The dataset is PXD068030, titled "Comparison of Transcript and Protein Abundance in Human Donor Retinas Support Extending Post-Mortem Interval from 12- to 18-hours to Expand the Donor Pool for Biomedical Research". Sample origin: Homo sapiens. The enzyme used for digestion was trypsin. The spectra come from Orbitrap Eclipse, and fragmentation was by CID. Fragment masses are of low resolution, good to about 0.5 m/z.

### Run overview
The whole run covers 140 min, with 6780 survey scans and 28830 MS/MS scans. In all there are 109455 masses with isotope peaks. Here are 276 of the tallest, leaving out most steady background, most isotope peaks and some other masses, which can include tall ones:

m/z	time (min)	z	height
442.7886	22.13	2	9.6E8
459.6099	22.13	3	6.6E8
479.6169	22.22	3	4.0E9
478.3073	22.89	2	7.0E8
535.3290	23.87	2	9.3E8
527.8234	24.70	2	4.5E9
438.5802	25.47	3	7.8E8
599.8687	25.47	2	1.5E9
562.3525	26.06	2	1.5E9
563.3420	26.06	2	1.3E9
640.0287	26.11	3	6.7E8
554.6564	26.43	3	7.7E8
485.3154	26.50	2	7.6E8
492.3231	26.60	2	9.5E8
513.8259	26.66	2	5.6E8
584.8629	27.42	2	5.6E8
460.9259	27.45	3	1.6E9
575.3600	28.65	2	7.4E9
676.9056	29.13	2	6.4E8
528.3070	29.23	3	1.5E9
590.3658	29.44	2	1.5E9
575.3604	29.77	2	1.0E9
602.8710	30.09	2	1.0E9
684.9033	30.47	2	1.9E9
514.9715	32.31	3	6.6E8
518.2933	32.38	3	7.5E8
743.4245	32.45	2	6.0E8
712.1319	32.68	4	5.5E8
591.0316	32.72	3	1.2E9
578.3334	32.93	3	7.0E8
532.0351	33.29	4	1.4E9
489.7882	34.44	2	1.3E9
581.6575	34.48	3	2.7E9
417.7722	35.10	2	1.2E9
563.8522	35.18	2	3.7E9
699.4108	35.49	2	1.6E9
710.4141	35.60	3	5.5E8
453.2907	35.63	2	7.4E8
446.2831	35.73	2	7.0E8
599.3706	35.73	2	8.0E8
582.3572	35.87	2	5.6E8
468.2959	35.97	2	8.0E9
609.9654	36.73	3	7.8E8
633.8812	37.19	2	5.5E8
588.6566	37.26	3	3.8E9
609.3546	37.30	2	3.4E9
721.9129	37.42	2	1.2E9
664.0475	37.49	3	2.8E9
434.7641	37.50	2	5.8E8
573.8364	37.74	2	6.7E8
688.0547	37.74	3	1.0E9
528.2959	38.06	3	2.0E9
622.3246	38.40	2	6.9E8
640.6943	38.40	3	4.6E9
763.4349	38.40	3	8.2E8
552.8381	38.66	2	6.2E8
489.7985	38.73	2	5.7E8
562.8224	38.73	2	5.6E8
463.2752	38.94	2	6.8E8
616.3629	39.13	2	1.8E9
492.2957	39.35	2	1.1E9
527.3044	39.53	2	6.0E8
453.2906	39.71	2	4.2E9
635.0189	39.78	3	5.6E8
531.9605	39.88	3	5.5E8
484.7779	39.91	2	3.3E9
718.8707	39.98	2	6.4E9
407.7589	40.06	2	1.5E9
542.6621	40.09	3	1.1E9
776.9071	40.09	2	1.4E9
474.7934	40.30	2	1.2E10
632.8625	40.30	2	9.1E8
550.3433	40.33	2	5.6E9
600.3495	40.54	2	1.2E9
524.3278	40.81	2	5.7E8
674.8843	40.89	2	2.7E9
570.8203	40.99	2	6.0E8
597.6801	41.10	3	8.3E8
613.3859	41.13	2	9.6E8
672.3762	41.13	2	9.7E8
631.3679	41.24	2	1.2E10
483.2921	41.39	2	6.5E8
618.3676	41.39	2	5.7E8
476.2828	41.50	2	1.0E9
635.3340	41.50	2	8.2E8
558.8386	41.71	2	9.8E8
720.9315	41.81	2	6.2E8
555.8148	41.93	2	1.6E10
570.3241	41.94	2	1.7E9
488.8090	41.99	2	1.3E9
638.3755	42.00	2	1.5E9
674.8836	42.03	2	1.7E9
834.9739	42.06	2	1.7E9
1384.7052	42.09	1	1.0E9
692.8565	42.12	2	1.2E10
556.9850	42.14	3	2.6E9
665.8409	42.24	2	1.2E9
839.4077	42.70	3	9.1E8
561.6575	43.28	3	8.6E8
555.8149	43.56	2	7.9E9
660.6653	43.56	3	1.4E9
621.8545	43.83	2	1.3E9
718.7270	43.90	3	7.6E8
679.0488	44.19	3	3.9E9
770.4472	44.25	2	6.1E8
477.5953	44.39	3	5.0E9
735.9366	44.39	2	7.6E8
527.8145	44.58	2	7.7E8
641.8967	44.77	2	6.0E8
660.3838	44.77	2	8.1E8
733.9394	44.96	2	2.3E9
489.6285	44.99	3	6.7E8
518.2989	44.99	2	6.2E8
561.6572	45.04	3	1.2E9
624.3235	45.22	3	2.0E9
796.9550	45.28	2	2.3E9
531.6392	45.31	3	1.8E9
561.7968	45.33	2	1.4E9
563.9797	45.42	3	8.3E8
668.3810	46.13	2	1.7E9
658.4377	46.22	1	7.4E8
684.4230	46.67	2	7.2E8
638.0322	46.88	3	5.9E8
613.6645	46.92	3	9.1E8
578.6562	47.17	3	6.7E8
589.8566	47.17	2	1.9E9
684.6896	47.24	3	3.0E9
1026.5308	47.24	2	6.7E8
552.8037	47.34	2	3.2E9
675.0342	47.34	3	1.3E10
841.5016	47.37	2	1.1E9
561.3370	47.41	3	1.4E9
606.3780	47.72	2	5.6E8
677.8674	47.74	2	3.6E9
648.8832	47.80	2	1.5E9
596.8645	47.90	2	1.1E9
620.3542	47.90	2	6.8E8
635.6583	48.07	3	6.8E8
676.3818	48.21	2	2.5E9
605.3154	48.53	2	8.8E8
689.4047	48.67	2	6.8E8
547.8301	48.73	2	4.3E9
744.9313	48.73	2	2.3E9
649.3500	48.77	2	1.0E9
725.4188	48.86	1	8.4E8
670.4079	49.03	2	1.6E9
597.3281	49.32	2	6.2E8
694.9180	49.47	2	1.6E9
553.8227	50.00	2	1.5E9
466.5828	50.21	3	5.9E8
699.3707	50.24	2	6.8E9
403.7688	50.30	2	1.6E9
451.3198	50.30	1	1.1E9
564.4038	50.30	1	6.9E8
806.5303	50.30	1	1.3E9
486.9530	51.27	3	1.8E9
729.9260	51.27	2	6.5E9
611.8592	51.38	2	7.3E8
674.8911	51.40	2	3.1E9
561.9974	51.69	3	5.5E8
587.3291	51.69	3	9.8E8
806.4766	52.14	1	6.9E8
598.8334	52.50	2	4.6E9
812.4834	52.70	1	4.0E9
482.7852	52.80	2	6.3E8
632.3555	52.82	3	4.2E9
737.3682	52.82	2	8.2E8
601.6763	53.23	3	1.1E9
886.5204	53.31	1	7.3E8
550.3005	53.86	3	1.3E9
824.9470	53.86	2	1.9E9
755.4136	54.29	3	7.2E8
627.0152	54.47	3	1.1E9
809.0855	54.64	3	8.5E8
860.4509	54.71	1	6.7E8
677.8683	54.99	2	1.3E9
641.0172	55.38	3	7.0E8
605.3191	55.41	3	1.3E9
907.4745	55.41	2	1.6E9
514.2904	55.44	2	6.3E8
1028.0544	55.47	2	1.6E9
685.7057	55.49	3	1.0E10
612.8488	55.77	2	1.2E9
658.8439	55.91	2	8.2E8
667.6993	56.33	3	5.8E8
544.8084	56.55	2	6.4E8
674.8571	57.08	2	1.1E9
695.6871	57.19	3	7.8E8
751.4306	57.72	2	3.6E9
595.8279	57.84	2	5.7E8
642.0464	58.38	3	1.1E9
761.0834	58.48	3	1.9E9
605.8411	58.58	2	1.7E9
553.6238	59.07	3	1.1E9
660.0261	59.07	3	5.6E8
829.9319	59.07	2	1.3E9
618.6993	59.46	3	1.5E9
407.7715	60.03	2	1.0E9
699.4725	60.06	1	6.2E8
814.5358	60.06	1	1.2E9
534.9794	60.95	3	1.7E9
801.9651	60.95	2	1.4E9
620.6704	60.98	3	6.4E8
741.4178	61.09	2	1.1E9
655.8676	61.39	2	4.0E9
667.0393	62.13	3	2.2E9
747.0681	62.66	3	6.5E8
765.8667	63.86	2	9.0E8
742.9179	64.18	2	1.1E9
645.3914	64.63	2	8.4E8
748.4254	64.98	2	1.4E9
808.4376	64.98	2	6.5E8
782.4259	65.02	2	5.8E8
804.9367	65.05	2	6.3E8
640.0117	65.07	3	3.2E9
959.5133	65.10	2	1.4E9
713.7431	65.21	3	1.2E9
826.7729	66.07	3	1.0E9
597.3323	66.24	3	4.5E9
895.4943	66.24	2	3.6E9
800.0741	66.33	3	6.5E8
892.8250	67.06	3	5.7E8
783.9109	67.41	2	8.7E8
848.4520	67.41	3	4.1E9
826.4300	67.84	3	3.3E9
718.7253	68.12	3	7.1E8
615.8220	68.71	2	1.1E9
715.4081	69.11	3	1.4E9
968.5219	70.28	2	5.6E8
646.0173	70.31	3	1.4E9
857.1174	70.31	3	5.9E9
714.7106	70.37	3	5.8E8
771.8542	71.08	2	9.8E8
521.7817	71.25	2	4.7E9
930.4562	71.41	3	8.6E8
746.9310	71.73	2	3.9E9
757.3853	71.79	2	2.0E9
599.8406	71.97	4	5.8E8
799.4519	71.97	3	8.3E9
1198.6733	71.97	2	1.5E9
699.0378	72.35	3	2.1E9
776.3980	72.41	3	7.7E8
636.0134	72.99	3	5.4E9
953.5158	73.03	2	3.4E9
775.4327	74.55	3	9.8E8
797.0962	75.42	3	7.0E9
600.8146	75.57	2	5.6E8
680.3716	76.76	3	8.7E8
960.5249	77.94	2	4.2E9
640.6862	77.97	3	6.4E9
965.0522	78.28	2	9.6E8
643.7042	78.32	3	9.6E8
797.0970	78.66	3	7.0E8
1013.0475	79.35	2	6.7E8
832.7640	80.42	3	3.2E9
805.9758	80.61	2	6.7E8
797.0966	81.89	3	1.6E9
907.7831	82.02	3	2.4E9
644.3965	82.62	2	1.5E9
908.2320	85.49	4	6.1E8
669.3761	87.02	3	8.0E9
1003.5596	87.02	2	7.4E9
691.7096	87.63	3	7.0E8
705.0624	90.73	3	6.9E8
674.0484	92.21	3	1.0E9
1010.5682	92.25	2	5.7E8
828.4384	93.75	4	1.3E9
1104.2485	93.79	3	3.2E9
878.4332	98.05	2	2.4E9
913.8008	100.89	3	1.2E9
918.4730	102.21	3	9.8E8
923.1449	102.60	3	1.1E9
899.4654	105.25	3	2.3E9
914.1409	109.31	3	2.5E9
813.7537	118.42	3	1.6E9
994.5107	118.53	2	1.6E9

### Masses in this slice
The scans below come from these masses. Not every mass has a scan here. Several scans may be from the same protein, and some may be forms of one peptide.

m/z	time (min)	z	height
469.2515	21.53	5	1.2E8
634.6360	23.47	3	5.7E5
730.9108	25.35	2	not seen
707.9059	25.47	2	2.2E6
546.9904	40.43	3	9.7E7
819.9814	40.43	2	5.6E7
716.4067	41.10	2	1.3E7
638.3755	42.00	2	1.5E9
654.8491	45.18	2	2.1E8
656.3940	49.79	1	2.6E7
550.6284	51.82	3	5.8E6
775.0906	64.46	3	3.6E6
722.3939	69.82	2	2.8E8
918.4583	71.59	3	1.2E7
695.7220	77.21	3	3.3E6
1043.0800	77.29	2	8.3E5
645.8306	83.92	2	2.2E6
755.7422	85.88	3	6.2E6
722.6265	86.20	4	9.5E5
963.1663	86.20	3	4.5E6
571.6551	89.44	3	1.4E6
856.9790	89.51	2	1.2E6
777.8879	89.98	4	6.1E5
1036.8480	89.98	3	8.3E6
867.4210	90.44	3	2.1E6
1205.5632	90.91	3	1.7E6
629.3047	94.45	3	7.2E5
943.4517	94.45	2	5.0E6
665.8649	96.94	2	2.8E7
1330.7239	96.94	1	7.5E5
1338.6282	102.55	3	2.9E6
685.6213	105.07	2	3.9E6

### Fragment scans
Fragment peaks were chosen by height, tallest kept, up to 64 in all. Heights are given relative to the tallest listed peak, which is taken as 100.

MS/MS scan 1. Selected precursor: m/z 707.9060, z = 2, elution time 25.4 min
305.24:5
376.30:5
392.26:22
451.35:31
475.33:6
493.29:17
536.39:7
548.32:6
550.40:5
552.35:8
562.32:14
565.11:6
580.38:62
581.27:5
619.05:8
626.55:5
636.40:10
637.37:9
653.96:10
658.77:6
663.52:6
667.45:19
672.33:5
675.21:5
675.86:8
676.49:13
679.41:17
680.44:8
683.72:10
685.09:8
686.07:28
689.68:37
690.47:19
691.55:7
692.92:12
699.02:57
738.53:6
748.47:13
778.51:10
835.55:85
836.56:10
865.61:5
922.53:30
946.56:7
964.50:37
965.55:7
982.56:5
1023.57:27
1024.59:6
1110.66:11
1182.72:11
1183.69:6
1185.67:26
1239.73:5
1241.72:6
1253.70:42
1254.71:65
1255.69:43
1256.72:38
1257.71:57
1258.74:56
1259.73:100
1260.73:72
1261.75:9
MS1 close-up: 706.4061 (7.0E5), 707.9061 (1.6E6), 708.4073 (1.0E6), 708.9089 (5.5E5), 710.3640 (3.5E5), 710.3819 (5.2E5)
Matches:
- (+304.21)-STSPASEK(+304.21) (prob. 75%)
- (+304.21)-STGSPTEK(+304.21) (prob. 20%)
Ion assignments (first sequence): y(1) (451.35), y(3) (667.45), y(4) (738.53), y(5) (835.55), y(6) (922.53), y(7) (1023.57), b(1) (392.26), b(2) (493.29), b(5) (748.47), b(7) (964.50), b(2)-H2O (475.33), b(3)-H2O (562.32), b(7)-H2O (946.56), a(3) (552.35), y(2) or b(3) (580.38), p-H2O++ (699.02), y(5) isotope (836.56), b(7) isotope (965.55), y(7) isotope (1024.59)

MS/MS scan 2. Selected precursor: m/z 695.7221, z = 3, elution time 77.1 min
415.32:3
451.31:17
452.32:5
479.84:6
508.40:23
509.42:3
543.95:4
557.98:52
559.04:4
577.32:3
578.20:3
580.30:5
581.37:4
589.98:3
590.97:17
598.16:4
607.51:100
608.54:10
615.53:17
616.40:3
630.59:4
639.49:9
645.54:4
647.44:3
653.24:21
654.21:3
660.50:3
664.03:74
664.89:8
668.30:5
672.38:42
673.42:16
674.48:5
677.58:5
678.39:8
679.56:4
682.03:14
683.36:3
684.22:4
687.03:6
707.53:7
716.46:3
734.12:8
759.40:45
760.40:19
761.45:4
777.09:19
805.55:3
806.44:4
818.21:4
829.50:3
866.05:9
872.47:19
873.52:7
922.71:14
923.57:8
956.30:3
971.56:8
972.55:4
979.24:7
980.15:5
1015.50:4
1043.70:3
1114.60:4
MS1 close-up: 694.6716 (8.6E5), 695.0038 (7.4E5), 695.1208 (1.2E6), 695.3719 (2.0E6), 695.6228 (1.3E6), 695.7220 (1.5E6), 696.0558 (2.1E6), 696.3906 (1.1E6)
Matches:
- (+304.21)-PQDALEGVVLSPSLEAR (prob. 99%)
Ion assignments: y(6) (672.38), y(7) (759.40), y(8) (872.47), y(9) (971.56), b(4) (716.46), b(5) (829.50), b(7) (1015.50), b(7)++ (508.40), b(8) (1114.60), b(8)++ (557.98), b(9)++ (607.51), b(10)++ (664.03), y(6) isotope (673.42), y(7) isotope (760.40), y(8) isotope (873.52), y(9) isotope (972.55)

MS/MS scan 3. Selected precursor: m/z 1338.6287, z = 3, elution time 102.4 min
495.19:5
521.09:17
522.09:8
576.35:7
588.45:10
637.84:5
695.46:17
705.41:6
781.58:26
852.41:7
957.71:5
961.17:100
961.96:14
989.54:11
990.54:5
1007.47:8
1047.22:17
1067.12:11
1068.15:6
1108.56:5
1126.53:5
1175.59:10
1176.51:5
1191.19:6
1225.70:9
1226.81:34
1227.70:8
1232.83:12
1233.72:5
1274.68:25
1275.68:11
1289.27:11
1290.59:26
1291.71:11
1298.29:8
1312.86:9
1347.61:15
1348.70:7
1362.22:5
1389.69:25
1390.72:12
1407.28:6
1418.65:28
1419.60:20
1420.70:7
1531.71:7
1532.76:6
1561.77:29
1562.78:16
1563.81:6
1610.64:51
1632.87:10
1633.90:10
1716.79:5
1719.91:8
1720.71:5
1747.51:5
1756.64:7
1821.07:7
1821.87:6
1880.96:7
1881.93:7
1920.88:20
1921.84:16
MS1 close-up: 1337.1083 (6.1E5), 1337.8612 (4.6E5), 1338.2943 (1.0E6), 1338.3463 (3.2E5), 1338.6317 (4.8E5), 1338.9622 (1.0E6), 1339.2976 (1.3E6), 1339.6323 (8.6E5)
Matches:
- (+304.21)-VGDEFHWVN(+0.98)GDPFDPDTFTIAGPGEC(+57.02)VFVEPTR isolated at M+1 (prob. 90%)
Ion assignments: y(8) (1007.47), y(11) (1290.59), y(12) (1347.61), y(13) (1418.65), y(14) (1531.71), y(15) (1632.87), y(17) (1880.96), y(19)++ (1047.22), y(22)++ (1226.81), y(24)++ (1312.86), b(3) (576.35), b(4) (705.41), b(5) (852.41), b(7) (1175.59), b(7)++ (588.45), b(8) (1274.68), b(8)++ (637.84), b(9) (1389.69), b(9)++ (695.46), b(11) (1561.77), b(11)++ (781.58), b(14) (1920.88), b(14)++ (961.17), b(16)++ (1067.12), b(18)++ (1191.19), b(20)++ (1298.29), b(22)++ (1362.22), b(30)++ (1821.07), b(17)-H2O++ (1108.56), b(19)-H2O++ (1232.83), b(20)-H2O++ (1289.27), b(29)-H2O++ (1747.51), b(6) or y(8)-H2O (989.54), b(8) isotope (1275.68), y(11) isotope (1291.71), y(12) isotope (1348.70), b(9) isotope (1390.72), y(14) isotope (1532.76), b(11) isotope (1562.78), y(15) isotope (1633.90), y(17) isotope (1881.93), b(14) isotope (1921.84)

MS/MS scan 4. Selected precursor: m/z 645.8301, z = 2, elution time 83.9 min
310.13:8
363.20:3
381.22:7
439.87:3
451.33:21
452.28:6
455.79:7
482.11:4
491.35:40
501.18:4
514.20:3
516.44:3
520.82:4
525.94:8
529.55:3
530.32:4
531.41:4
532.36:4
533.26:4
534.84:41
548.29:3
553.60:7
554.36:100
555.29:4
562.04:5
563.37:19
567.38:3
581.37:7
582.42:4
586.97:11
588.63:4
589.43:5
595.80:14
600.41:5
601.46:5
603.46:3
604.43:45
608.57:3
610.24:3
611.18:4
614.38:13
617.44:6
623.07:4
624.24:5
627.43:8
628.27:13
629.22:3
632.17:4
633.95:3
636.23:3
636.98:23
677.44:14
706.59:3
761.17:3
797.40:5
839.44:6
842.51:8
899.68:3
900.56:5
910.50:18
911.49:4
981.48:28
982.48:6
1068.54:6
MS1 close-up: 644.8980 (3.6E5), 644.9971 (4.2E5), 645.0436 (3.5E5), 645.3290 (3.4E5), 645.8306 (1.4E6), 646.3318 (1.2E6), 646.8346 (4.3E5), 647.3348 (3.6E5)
Matches:
- (+304.21)-TFDEIASGF (prob. 98%)
Ion assignments: y(3) (310.13), y(4) (381.22), b(4) (797.40), b(5) (910.50), b(6) (981.48), b(7) (1068.54), y(4)-H2O (363.20), p-H2O++ (636.98), b(5) isotope (911.49), b(6) isotope (982.48)

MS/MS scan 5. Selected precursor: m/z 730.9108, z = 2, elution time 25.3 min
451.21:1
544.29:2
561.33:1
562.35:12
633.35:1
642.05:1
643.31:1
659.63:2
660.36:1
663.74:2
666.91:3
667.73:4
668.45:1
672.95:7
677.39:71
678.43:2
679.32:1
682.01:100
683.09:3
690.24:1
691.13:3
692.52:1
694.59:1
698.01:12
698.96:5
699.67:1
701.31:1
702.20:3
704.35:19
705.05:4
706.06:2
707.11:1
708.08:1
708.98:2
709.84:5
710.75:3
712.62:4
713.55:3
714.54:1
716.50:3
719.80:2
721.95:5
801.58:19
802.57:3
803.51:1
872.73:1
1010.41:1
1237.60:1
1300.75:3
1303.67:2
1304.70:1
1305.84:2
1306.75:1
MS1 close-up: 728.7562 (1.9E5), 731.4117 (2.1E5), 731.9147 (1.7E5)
Matches: no reliable match

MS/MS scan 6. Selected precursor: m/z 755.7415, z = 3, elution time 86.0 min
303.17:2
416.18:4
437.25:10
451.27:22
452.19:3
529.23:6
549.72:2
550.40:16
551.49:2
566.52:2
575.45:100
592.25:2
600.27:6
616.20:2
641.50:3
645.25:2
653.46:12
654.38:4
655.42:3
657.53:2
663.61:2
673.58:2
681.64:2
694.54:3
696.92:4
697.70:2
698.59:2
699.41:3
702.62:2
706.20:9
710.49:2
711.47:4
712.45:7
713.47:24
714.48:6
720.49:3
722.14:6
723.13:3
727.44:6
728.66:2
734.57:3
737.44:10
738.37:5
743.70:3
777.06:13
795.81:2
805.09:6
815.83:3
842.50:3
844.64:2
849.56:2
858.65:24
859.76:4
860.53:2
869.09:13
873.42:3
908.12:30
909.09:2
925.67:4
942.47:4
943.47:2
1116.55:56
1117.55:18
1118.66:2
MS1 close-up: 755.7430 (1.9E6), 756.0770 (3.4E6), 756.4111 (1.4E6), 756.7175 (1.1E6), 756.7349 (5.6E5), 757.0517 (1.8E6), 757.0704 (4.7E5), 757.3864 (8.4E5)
Matches:
- (+42.01)-MELIQDTSRPPLEYVK(+304.21) (prob. 99%)
Ion assignments: y(1) (451.27), y(2) (550.40), y(3) (713.47), y(4) (842.50), y(7)++ (575.45), y(8)++ (653.46), y(9)++ (696.92), y(11)++ (805.09), y(12)++ (869.09), y(13)++ (925.67), b(2) (303.17), b(3) (416.18), b(4) (529.23), b(7) (873.42), b(7)++ (437.25), b(9) (1116.55), b(12)++ (712.45), b(13)++ (777.06), b(14)++ (858.65), b(15)++ (908.12), b(8)-H2O (942.47), y(1) isotope (452.19), y(2) isotope (551.49), y(3) isotope (714.48), b(8)-H2O isotope (943.47), b(9) isotope (1117.55)

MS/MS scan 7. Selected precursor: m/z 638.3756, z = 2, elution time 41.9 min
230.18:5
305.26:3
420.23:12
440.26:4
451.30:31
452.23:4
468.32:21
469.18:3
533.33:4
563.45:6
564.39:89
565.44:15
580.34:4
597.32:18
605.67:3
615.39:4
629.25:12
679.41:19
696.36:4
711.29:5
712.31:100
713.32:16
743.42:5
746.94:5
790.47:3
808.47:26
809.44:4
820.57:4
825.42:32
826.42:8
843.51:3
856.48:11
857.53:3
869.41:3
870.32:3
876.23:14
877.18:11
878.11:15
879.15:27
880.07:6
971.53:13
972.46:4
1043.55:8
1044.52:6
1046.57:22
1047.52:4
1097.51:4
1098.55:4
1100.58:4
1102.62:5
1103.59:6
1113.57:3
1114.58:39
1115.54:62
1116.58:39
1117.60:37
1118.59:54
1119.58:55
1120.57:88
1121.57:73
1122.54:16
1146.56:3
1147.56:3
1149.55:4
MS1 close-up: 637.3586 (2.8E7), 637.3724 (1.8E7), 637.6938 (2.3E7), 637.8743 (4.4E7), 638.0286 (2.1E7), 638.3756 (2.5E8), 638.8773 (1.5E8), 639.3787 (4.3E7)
Matches: none found

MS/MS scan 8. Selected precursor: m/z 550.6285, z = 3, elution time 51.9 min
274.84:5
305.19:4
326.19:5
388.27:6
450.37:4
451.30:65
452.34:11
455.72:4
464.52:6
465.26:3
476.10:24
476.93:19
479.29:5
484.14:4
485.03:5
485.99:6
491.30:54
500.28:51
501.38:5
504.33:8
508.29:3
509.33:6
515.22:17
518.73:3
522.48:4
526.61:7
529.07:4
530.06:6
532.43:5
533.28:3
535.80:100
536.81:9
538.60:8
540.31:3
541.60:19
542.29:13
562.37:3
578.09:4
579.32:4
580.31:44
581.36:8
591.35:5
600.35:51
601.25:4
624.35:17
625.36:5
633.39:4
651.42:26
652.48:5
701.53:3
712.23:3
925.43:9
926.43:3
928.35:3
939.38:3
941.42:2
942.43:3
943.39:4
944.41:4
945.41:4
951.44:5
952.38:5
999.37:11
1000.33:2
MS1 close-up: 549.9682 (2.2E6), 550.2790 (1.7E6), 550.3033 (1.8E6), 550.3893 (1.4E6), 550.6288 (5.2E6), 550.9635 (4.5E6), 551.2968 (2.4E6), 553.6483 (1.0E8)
Matches:
- (+304.21)-FMEDTAAEK(+304.21) (prob. 99%)
Ion assignments: y(1) (451.30), y(2) (580.31), y(3) (651.42), b(5) (928.35), b(6) (999.37), b(6)++ (500.28), b(7)++ (535.80), y(2)-H2O (562.37), y(3)-H2O (633.39), b(6)-H2O++ (491.30), y(2) isotope (581.36), y(3) isotope (652.48), b(6) isotope (1000.33)

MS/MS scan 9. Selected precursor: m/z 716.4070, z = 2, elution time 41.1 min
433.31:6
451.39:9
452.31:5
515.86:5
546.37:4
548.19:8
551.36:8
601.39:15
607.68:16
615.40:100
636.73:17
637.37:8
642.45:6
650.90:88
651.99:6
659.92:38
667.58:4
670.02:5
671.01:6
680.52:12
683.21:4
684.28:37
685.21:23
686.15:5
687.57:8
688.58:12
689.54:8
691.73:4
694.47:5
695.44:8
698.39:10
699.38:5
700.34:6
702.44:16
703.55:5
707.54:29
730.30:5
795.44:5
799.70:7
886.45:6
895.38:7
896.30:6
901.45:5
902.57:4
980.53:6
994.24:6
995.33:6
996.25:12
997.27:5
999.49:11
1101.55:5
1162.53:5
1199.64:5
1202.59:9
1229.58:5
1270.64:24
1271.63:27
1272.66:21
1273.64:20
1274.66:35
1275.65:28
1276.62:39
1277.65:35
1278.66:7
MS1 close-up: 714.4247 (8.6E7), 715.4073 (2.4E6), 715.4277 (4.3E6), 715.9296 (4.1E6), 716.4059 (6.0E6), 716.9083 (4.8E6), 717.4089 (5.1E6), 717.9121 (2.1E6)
Matches:
- (+304.21)-QLRPAC(+57.02)AQAL (prob. 99%)
Ion assignments: y(7) (730.30), y(8) (886.45), y(9) (999.49), b(1) (433.31), b(2) (546.37), b(3) (702.44), b(4) (799.70), b(7) (1101.55), b(8) (1229.58), b(8)++ (615.40), b(9)++ (650.90), b(3)-H2O (684.28), p-H2O++ (707.54), b(3) isotope (703.55)

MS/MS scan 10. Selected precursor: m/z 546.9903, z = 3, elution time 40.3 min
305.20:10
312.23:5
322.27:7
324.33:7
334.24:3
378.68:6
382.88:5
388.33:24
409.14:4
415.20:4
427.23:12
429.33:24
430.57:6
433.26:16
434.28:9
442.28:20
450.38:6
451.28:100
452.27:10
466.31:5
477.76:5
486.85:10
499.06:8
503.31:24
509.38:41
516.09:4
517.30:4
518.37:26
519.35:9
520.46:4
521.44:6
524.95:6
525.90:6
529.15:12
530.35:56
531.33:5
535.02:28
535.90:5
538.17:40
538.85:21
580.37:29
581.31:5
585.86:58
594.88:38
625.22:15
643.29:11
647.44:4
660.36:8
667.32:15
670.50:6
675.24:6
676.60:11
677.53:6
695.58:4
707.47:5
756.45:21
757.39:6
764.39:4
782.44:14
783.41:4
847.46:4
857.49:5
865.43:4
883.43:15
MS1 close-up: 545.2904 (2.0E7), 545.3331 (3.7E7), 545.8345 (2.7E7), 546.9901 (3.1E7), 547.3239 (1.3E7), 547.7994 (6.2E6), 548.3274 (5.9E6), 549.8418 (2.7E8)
Matches:
- (+42.01)-AK(+304.21)PLTDSEK(+304.21) (prob. 99%)
Ion assignments: y(1) (451.28), y(2) (580.37), y(3) (667.32), y(4) (782.44), y(5) (883.43), y(5)++ (442.28), y(8)+++ (509.38), b(3) (643.29), b(4) (756.45), b(4)++ (378.68), b(5) (857.49), b(5)++ (429.33), b(6)++ (486.85), b(7)++ (530.35), b(8)++ (594.88), y(4)-H2O (764.39), y(5)-H2O (865.43), b(8)-H2O++ (585.86), a(2) (518.37), y(1)-H2O or y(5)-H2O++ (433.26), y(1) isotope (452.27), y(2) isotope (581.31), b(4) isotope (757.39), y(4) isotope (783.41)

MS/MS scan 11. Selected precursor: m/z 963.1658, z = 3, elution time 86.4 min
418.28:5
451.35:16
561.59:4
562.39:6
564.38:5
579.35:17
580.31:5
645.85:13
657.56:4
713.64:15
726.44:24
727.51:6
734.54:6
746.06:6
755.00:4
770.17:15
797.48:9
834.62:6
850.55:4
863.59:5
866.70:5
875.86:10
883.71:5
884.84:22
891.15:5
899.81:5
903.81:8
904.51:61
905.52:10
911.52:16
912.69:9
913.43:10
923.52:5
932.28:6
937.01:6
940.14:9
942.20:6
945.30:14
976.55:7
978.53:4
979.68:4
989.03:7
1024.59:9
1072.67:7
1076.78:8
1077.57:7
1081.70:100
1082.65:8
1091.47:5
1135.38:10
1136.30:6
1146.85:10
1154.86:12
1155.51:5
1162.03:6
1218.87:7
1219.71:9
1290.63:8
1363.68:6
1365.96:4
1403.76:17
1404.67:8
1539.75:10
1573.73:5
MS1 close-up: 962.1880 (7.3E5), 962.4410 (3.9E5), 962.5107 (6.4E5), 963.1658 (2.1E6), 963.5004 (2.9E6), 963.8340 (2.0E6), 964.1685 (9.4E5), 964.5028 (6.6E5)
Matches:
- (+304.21)-LSDQDLDQALSDEELNAFQK(+304.21) (prob. 99%)
Ion assignments: y(1) (451.35), y(2) (579.35), y(3) (726.44), y(4) (797.48), y(5) (911.52), y(6) (1024.59), b(1) (418.28), b(6) (976.55), b(7) (1091.47), b(8) (1219.71), b(9) (1290.63), b(9)++ (645.85), b(10) (1403.76), b(11)++ (746.06), b(15)++ (989.03), b(17)++ (1081.70), b(18)++ (1154.86), y(2)-NH3 (562.39), b(14)-H2O++ (923.52), b(17)-H2O++ (1072.67), y(2) isotope (580.31), y(3) isotope (727.51), y(5) isotope (912.69), b(10) isotope (1404.67)

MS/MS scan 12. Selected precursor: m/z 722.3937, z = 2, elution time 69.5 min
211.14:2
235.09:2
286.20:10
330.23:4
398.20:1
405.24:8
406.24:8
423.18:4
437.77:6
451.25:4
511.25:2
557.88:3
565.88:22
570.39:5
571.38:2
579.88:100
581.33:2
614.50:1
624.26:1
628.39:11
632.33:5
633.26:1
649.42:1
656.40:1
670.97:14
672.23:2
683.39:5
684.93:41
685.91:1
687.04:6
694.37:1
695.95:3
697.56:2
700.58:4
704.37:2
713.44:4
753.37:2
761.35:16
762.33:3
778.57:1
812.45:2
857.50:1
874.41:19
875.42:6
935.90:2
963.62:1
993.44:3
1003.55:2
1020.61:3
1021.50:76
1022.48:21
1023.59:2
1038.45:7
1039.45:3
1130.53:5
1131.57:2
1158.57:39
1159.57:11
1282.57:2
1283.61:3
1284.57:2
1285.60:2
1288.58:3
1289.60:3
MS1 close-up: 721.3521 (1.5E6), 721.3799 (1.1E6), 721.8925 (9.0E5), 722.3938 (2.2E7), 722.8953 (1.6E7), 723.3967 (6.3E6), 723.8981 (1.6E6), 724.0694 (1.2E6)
Matches:
- (+304.21)-TPEELFHPLG (prob. 99%)
Ion assignments: y(3) (286.20), y(4) (423.18), y(5) (570.39), y(6) (683.39), y(7) (812.45), y(9) (1038.45), b(1) (406.24), b(3) (632.33), b(4) (761.35), b(5) (874.41), b(6) (1021.50), b(7) (1158.57), b(7)++ (579.88), b(8)++ (628.39), b(9)++ (684.93), y(4)-H2O (405.24), y(9)-H2O (1020.61), b(6)-H2O (1003.55), a(6) (993.44), a(7) (1130.53), p-H2O++ (713.44), y(5) isotope (571.38), b(3) isotope (633.26), b(4) isotope (762.33), b(5) isotope (875.42), b(6) isotope (1022.48), y(9) isotope (1039.45), b(7) isotope (1159.57)

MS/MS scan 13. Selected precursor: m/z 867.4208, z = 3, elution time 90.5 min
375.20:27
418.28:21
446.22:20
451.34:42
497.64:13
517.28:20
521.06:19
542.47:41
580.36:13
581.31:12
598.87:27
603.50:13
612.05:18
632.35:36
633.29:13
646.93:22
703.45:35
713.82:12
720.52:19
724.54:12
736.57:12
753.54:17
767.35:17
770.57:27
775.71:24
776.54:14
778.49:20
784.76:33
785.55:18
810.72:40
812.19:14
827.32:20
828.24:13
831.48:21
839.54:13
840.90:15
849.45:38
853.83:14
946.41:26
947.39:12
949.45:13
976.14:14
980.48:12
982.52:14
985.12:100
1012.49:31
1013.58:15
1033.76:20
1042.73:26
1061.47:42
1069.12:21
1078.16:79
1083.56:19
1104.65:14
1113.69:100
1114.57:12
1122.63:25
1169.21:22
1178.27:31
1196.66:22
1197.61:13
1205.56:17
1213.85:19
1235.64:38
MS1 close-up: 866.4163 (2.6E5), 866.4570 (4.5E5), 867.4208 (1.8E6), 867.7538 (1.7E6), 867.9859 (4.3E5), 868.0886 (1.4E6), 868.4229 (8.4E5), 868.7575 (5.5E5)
Matches:
- (+304.21)-ISC(+57.02)LSFALDDLDDQADAAEAR (prob. 99%)
Ion assignments: y(3) (375.20), y(4) (446.22), y(5) (517.28), y(6) (632.35), y(8) (831.48), y(9) (946.41), y(10) (1061.47), b(1) (418.28), b(4) (778.49), b(6) (1012.49), b(7) (1083.56), b(7)++ (542.47), b(8) (1196.66), b(10)++ (713.82), b(11)++ (770.57), b(14)++ (949.45), b(15)++ (985.12), b(16)++ (1042.73), b(17)++ (1078.16), b(18)++ (1113.69), b(19)++ (1178.27), b(20)++ (1213.85), b(15)-H2O++ (976.14), b(17)-H2O++ (1069.12), b(18)-H2O++ (1104.65), b(19)-H2O++ (1169.21), y(6) isotope (633.29), y(9) isotope (947.39), b(6) isotope (1013.58), b(8) isotope (1197.61)

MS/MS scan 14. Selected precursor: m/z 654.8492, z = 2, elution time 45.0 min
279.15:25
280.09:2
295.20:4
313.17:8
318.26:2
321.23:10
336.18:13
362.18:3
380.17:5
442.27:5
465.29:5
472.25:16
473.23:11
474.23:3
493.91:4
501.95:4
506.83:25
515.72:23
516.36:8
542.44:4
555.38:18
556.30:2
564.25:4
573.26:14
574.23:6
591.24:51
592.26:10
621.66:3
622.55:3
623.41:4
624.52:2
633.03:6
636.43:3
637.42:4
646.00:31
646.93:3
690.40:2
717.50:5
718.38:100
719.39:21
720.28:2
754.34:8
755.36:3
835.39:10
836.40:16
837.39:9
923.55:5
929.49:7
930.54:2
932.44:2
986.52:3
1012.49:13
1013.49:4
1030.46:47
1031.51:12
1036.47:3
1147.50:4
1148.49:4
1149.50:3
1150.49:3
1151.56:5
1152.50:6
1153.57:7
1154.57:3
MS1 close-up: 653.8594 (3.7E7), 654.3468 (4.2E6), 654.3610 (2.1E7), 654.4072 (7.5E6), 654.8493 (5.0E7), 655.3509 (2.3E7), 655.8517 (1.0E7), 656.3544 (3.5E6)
Matches:
- (+304.21)-HLYPNTPY (prob. 99%)
Ion assignments: y(2) (279.15), y(3) (380.17), y(5) (591.24), y(6) (754.34), b(1) (442.27), b(2) (555.38), b(3) (718.38), b(5) (929.49), b(6) (1030.46), b(6)++ (515.72), y(3)-H2O (362.18), y(5)-H2O (573.26), b(6)-H2O (1012.49), a(3) (690.40), p-H2O++ (646.00), b(2) isotope (556.30), y(5) isotope (592.26), b(3) isotope (719.39), y(6) isotope (755.36), b(5) isotope (930.54), b(6) isotope (1031.51)

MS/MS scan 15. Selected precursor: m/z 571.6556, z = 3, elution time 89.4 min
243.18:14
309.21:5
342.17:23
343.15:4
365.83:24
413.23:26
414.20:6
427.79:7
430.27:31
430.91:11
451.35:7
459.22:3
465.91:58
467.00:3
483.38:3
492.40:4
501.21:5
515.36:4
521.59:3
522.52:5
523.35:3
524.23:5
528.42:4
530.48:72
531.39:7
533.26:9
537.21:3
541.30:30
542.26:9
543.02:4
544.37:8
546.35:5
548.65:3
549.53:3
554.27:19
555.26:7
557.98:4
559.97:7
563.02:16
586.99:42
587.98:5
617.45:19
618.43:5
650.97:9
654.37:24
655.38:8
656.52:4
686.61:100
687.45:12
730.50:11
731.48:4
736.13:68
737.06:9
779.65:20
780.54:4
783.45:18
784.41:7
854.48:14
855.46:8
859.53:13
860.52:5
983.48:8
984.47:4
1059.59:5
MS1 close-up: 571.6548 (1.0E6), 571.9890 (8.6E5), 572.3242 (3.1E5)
Matches:
- (+304.21)-IQALEAELQAVSH (prob. 99%)
Ion assignments: y(2) (243.18), y(3) (342.17), y(4) (413.23), y(5) (541.30), y(6) (654.37), y(7) (783.45), y(8) (854.48), y(8)++ (427.79), y(9) (983.48), y(9)++ (492.40), b(2) (546.35), b(3) (617.45), b(4) (730.50), b(4)++ (365.83), b(5) (859.53), b(5)++ (430.27), b(6)++ (465.91), b(7) (1059.59), b(7)++ (530.48), b(8)++ (586.99), b(9)++ (650.97), b(10)++ (686.61), b(11)++ (736.13), b(12)++ (779.65), y(5)-NH3 (524.23), b(2)-H2O (528.42), y(4) isotope (414.20), y(5) isotope (542.26), b(3) isotope (618.43), y(6) isotope (655.38), b(4) isotope (731.48), y(7) isotope (784.41), y(8) isotope (855.46), b(5) isotope (860.52), y(9) isotope (984.47)

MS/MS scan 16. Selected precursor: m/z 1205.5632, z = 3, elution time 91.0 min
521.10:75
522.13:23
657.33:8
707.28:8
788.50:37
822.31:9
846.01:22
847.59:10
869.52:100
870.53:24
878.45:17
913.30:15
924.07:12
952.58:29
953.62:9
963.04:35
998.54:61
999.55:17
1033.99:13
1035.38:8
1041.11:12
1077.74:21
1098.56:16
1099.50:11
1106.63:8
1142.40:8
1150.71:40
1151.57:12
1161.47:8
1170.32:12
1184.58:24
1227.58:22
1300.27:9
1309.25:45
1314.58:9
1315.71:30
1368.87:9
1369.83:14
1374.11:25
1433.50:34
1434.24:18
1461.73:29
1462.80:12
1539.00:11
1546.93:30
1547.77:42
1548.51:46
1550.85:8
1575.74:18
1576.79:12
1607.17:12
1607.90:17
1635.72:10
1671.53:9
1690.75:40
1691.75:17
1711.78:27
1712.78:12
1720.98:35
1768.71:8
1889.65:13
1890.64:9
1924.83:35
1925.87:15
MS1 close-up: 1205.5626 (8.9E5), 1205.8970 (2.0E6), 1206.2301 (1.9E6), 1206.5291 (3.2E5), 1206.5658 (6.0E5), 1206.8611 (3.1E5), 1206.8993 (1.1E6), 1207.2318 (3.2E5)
Matches:
- (+304.21)-AESGTQGYESFSYGGVDPYMWEPQELGAVR (prob. 99%)
Ion assignments: y(8) (869.52), y(9) (998.54), y(10) (1184.58), y(11) (1315.71), y(13) (1575.74), y(13)++ (788.50), y(14) (1690.75), y(14)++ (846.01), y(16)++ (924.07), y(17)++ (952.58), y(18)++ (1033.99), y(19)++ (1077.74), y(25)++ (1433.50), b(6) (878.45), b(8) (1098.56), b(9) (1227.58), b(10) (1314.58), b(11) (1461.73), b(13) (1711.78), b(14) (1768.71), b(15)++ (913.30), b(16) (1924.83), b(16)++ (963.04), b(19)++ (1150.71), b(21)++ (1309.25), b(25)++ (1550.85), b(26)++ (1607.17), b(27)++ (1635.72), b(28)++ (1671.53), b(29)++ (1720.98), y(28)-H2O++ (1546.93), b(21)-H2O++ (1300.27), y(8) isotope (870.53), y(9) isotope (999.55), b(8) isotope (1099.50), b(11) isotope (1462.80), y(13) isotope (1576.79), y(14) isotope (1691.75), b(13) isotope (1712.78), b(16) isotope (1925.87)

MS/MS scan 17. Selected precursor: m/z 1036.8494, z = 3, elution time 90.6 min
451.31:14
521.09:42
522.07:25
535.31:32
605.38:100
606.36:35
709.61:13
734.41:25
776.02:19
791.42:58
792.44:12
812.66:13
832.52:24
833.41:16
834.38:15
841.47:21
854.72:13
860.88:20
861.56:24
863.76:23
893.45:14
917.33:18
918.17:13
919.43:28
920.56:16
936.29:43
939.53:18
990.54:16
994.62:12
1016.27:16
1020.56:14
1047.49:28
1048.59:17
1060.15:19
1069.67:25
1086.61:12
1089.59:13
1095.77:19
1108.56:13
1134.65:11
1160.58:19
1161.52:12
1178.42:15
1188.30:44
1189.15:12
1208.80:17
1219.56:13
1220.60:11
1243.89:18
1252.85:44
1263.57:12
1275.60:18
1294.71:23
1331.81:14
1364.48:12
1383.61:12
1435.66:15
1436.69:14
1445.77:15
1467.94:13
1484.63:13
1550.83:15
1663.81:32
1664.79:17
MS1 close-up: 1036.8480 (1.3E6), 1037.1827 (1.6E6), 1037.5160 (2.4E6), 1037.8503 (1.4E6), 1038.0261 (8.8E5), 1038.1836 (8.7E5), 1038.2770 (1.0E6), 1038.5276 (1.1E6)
Matches:
- (+304.21)-TEPMAWNETADLGLDIGAQGEPLGYR (prob. 99%)
Ion assignments: y(5) (605.38), y(6) (734.41), y(7) (791.42), y(8) (919.43), y(9) (990.54), y(10) (1047.49), y(11) (1160.58), y(12) (1275.60), y(14) (1445.77), b(2) (535.31), b(6) (1020.56), b(7) (1134.65), b(8) (1263.57), b(10) (1435.66), b(11) (1550.83), b(12) (1663.81), b(13)++ (860.88), b(14)++ (917.33), b(17)++ (1060.15), b(18)++ (1095.77), b(20)++ (1188.30), b(21)++ (1252.85), b(25)++ (1467.94), b(18)-H2O++ (1086.61), y(5) isotope (606.36), y(7) isotope (792.44), y(8) isotope (920.56), y(10) isotope (1048.59), y(11) isotope (1161.52), b(10) isotope (1436.69), b(12) isotope (1664.79)

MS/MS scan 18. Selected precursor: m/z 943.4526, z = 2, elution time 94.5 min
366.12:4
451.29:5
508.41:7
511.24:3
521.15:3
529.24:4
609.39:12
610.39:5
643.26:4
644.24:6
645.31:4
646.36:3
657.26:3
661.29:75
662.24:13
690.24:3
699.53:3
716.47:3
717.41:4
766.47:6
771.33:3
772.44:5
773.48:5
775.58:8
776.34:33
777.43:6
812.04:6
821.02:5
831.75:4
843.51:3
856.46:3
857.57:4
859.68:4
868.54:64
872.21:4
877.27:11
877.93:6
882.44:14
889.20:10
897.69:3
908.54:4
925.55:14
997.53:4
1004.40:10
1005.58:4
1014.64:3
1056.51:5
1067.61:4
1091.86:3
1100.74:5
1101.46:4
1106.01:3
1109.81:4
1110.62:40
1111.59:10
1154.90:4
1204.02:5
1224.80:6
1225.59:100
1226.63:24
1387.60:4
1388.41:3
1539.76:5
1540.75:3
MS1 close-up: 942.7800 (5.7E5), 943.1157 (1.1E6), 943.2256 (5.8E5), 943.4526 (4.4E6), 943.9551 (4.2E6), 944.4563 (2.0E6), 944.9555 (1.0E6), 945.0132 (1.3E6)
Matches:
- (+304.21)-FMADIDLDPGC(+57.02)TLN (prob. 90%)
Ion assignments: y(6) (661.29), y(7) (776.34), y(8) (889.20), y(9) (1004.40), b(5) (882.44), b(6) (997.53), b(7) (1110.62), b(8) (1225.59), b(11) (1539.76), y(6)-H2O (643.26), y(6)-NH3 (644.24), y(6) isotope (662.24), y(7) isotope (777.43), y(9) isotope (1005.58), b(7) isotope (1111.59), b(8) isotope (1226.63), b(11) isotope (1540.75)

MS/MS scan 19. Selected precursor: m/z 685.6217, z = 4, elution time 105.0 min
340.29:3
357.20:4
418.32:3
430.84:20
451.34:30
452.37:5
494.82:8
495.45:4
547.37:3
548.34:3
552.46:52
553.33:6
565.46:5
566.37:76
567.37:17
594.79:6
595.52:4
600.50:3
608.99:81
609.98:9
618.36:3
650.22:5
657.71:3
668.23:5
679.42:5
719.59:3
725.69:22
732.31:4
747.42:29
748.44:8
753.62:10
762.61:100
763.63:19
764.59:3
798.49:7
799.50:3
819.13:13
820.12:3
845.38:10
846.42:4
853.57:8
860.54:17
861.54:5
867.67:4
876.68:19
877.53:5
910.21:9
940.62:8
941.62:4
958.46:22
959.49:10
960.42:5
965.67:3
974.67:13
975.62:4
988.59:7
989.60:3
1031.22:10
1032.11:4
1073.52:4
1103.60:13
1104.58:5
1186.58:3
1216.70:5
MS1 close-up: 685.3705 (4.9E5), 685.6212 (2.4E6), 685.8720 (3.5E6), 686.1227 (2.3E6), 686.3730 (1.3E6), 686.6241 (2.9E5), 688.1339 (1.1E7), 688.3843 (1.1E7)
Matches: not identified

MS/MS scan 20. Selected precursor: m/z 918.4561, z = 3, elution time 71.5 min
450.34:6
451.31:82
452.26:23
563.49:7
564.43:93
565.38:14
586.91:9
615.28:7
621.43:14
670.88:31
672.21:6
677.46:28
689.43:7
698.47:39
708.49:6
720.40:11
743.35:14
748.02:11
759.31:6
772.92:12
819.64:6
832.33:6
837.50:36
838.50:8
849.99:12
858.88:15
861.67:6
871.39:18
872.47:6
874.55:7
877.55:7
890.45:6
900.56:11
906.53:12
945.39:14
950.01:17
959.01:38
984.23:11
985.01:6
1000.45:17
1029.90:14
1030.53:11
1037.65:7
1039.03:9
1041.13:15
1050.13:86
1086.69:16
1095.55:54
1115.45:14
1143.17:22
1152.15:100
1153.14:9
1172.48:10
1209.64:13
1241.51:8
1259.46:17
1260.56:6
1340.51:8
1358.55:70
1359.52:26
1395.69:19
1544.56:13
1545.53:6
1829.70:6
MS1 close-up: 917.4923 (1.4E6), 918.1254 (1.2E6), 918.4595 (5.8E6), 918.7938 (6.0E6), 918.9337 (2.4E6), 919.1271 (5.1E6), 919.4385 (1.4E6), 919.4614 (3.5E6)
Matches:
- (+304.21)-M(+15.99)YGAQEDGSVGEGDLSC(+57.02)ILK(+304.21) (prob. 99%)
Ion assignments: y(1) (451.31), y(2) (564.43), y(3) (677.46), y(4) (837.50), y(6) (1037.65), y(8) (1209.64), y(10) (1395.69), y(10)++ (698.47), y(11)++ (748.02), y(14)++ (877.55), b(2) (615.28), b(3) (672.21), b(4) (743.35), b(5) (871.39), b(6) (1000.45), b(7) (1115.45), b(8) (1172.48), b(8)++ (586.91), b(9) (1259.46), b(10) (1358.55), b(11)++ (708.49), b(12) (1544.56), b(12)++ (772.92), b(14)++ (858.88), b(15) (1829.70), b(16)++ (959.01), b(17)++ (1039.03), b(18)++ (1095.55), b(19)++ (1152.15), y(10)-H2O++ (689.43), b(9)-H2O (1241.51), b(10)-H2O (1340.51), b(10)-H2O++ (670.88), b(14)-H2O++ (849.99), b(16)-H2O++ (950.01), b(17)-H2O++ (1029.90), b(18)-H2O++ (1086.69), y(5)-H2O or b(15)-H2O++ (906.53), b(19)-H2O++ or y(19)-NH3++ (1143.17), y(2) isotope (565.38), y(4) isotope (838.50), b(5) isotope (872.47), b(9) isotope (1260.56), b(10) isotope (1359.52), b(12) isotope (1545.53)

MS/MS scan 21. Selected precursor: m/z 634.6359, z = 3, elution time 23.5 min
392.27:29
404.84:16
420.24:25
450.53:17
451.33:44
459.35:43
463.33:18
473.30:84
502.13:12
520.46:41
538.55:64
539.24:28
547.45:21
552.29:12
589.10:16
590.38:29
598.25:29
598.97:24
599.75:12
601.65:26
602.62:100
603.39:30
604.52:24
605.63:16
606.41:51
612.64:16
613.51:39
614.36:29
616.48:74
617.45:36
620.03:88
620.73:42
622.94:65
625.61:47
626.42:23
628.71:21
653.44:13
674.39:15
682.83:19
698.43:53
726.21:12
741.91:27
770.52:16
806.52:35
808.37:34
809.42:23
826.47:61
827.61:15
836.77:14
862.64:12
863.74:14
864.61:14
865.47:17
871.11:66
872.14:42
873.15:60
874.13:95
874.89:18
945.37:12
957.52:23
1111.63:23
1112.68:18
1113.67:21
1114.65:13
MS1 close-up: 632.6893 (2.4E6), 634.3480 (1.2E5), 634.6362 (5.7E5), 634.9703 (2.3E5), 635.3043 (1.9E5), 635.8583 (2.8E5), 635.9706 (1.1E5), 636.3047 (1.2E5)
Matches:
- (+304.21)-N(+0.98)GGC(+57.02)NHMQC(+57.02)SK(+304.21) (prob. 98%)
Ion assignments: y(1) (451.33), y(3) (698.43), y(4) (826.47), y(5) (957.52), y(10)++ (741.91), b(1) (420.24), b(5) (808.37), b(5)++ (404.84), b(6) (945.37), b(6)++ (473.30), b(8)++ (602.62), b(9)++ (682.83), a(1) (392.27), y(2) or b(7)++ (538.55), p-H2O+++ (628.71), y(4) isotope (827.61)

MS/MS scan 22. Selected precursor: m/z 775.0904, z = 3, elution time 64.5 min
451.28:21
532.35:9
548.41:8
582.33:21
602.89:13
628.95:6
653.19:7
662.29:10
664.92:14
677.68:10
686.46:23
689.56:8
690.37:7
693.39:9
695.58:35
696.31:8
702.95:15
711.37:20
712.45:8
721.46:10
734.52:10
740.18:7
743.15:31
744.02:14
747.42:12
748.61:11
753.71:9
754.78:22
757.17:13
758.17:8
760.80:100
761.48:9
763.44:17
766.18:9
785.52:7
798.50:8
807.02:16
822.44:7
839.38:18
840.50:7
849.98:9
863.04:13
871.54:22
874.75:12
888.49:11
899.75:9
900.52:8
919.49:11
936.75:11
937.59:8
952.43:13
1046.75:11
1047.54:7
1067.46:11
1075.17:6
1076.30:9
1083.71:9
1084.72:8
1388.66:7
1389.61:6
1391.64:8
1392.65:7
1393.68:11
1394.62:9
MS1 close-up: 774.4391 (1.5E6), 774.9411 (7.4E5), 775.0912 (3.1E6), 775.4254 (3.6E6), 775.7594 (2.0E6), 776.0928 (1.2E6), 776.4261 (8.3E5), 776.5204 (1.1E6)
Matches:
- (+304.21)-LR(+0.98)GTADVTHDLQEMK(+304.21) (prob. 85%)
Ion assignments: y(1) (451.28), y(2) (582.33), y(3) (711.37), y(4) (839.38), y(5) (952.43), y(6) (1067.46), y(7)++ (602.89), y(8)++ (653.19), y(9)++ (702.95), y(10)++ (760.80), b(6) (919.49), b(9)++ (628.95), b(10)++ (686.46), b(11)++ (743.15), b(12)++ (807.02), b(13)++ (871.54), y(3)-H2O (693.39), y(4)-NH3 (822.44), y(3) isotope (712.45), y(4) isotope (840.50)

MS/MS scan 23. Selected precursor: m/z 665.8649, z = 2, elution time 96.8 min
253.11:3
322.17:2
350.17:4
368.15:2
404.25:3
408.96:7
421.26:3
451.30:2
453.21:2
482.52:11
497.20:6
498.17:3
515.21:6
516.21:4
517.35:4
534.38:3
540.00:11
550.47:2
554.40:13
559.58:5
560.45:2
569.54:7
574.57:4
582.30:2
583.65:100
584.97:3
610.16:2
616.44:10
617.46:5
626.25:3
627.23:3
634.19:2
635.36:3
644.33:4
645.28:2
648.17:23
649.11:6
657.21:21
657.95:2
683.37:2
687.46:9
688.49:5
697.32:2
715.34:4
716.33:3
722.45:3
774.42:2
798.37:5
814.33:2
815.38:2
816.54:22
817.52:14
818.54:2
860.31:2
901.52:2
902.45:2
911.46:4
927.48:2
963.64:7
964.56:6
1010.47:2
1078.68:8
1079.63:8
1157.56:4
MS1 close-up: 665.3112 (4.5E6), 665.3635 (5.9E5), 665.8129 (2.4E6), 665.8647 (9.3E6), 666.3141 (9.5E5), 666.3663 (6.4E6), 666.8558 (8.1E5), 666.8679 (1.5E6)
Matches:
- (+304.21)-VIVAEFDSF (prob. 99%)
Ion assignments: y(2) (253.11), y(3) (368.15), y(4) (515.21), y(5) (644.33), y(6) (715.34), b(1) (404.25), b(2) (517.35), b(3) (616.44), b(4) (687.46), b(5) (816.54), b(6) (963.64), b(7) (1078.68), y(3)-H2O (350.17), y(4)-H2O (497.20), y(5)-H2O (626.25), y(6)-H2O (697.32), p-H2O++ (657.21), b(3) isotope (617.46), y(5) isotope (645.28), b(4) isotope (688.49), b(5) isotope (817.52)

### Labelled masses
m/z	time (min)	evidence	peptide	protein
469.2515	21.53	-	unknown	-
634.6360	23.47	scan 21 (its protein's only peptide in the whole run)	(+304.21)-N(+0.98)GGC(+57.02)NHMQC(+57.02)SK(+304.21)	ARIH2 (rests on one peptide)
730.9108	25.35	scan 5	unknown	-
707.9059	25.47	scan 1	(+304.21)-STSPASEK(+304.21) (uncertain)	ZMYND8, if the peptide is right
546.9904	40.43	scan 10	(+42.01)-AK(+304.21)PLTDSEK(+304.21)	PYGB
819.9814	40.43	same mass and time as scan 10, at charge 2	(+42.01)-AK(+304.21)PLTDSEK(+304.21)	PYGB
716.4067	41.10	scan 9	(+304.21)-QLRPAC(+57.02)AQAL	RHOT2
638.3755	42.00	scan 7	unknown	-
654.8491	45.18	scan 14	(+304.21)-HLYPNTPY	APEX1
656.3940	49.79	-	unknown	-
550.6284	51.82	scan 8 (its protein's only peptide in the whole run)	(+304.21)-FMEDTAAEK(+304.21)	ACY1 (rests on one peptide)
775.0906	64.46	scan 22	(+304.21)-LR(+0.98)GTADVTHDLQEMK(+304.21)	SLC2A1
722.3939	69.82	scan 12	(+304.21)-TPEELFHPLG	SLC2A1
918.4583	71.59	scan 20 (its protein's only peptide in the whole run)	(+304.21)-M(+15.99)YGAQEDGSVGEGDLSC(+57.02)ILK(+304.21)	LPCAT1 (rests on one peptide)
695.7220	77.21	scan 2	(+304.21)-PQDALEGVVLSPSLEAR	ATAD3A
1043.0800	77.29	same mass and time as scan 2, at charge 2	(+304.21)-PQDALEGVVLSPSLEAR	ATAD3A
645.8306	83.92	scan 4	(+304.21)-TFDEIASGF	SLC2A1
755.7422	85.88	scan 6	(+42.01)-MELIQDTSRPPLEYVK(+304.21)	SULT1A1 (or a close relative)
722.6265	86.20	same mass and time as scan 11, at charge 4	(+304.21)-LSDQDLDQALSDEELNAFQK(+304.21)	RHOT2
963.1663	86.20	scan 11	(+304.21)-LSDQDLDQALSDEELNAFQK(+304.21)	RHOT2
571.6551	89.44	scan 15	(+304.21)-IQALEAELQAVSH	GOLGA3
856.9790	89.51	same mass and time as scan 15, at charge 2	(+304.21)-IQALEAELQAVSH	GOLGA3
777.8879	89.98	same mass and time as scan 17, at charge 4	(+304.21)-TEPMAWNETADLGLDIGAQGEPLGYR	CTNNB1
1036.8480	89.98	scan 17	(+304.21)-TEPMAWNETADLGLDIGAQGEPLGYR	CTNNB1
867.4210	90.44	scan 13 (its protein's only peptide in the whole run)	(+304.21)-ISC(+57.02)LSFALDDLDDQADAAEAR	FAM50B (rests on one peptide)
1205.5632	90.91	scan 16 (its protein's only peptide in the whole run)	(+304.21)-AESGTQGYESFSYGGVDPYMWEPQELGAVR	RBSN (rests on one peptide)
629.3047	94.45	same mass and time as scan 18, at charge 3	(+304.21)-FMADIDLDPGC(+57.02)TLN	TARS1
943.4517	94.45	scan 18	(+304.21)-FMADIDLDPGC(+57.02)TLN	TARS1
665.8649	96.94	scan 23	(+304.21)-VIVAEFDSF	APEX1
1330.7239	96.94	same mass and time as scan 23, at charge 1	(+304.21)-VIVAEFDSF	APEX1
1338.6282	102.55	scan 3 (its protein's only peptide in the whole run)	(+304.21)-VGDEFHWVN(+0.98)GDPFDPDTFTIAGPGEC(+57.02)VFVEPTR isolated at M+1	CLEC2L (rests on one peptide)
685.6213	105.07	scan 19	unknown	-

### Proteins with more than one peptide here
- Scans 4, 12 and 22: 3 peptides of Solute carrier family 2, facilitated glucose transporter member 1 (SLC2A1, P11166). These scans cover residues 231-245, 459-467 and 478-487 of its 492 residues.
- Scans 9 and 11: 2 peptides of Mitochondrial Rho GTPase 2 (RHOT2, Q8IXI1). These scans cover residues 180-189 and 195-214 of its 618 residues.
- Scans 14 and 23: 2 peptides of DNA repair nuclease/redox regulator APEX1 (APEX1, P27695). These scans cover residues 157-165 and 255-262 of its 318 residues.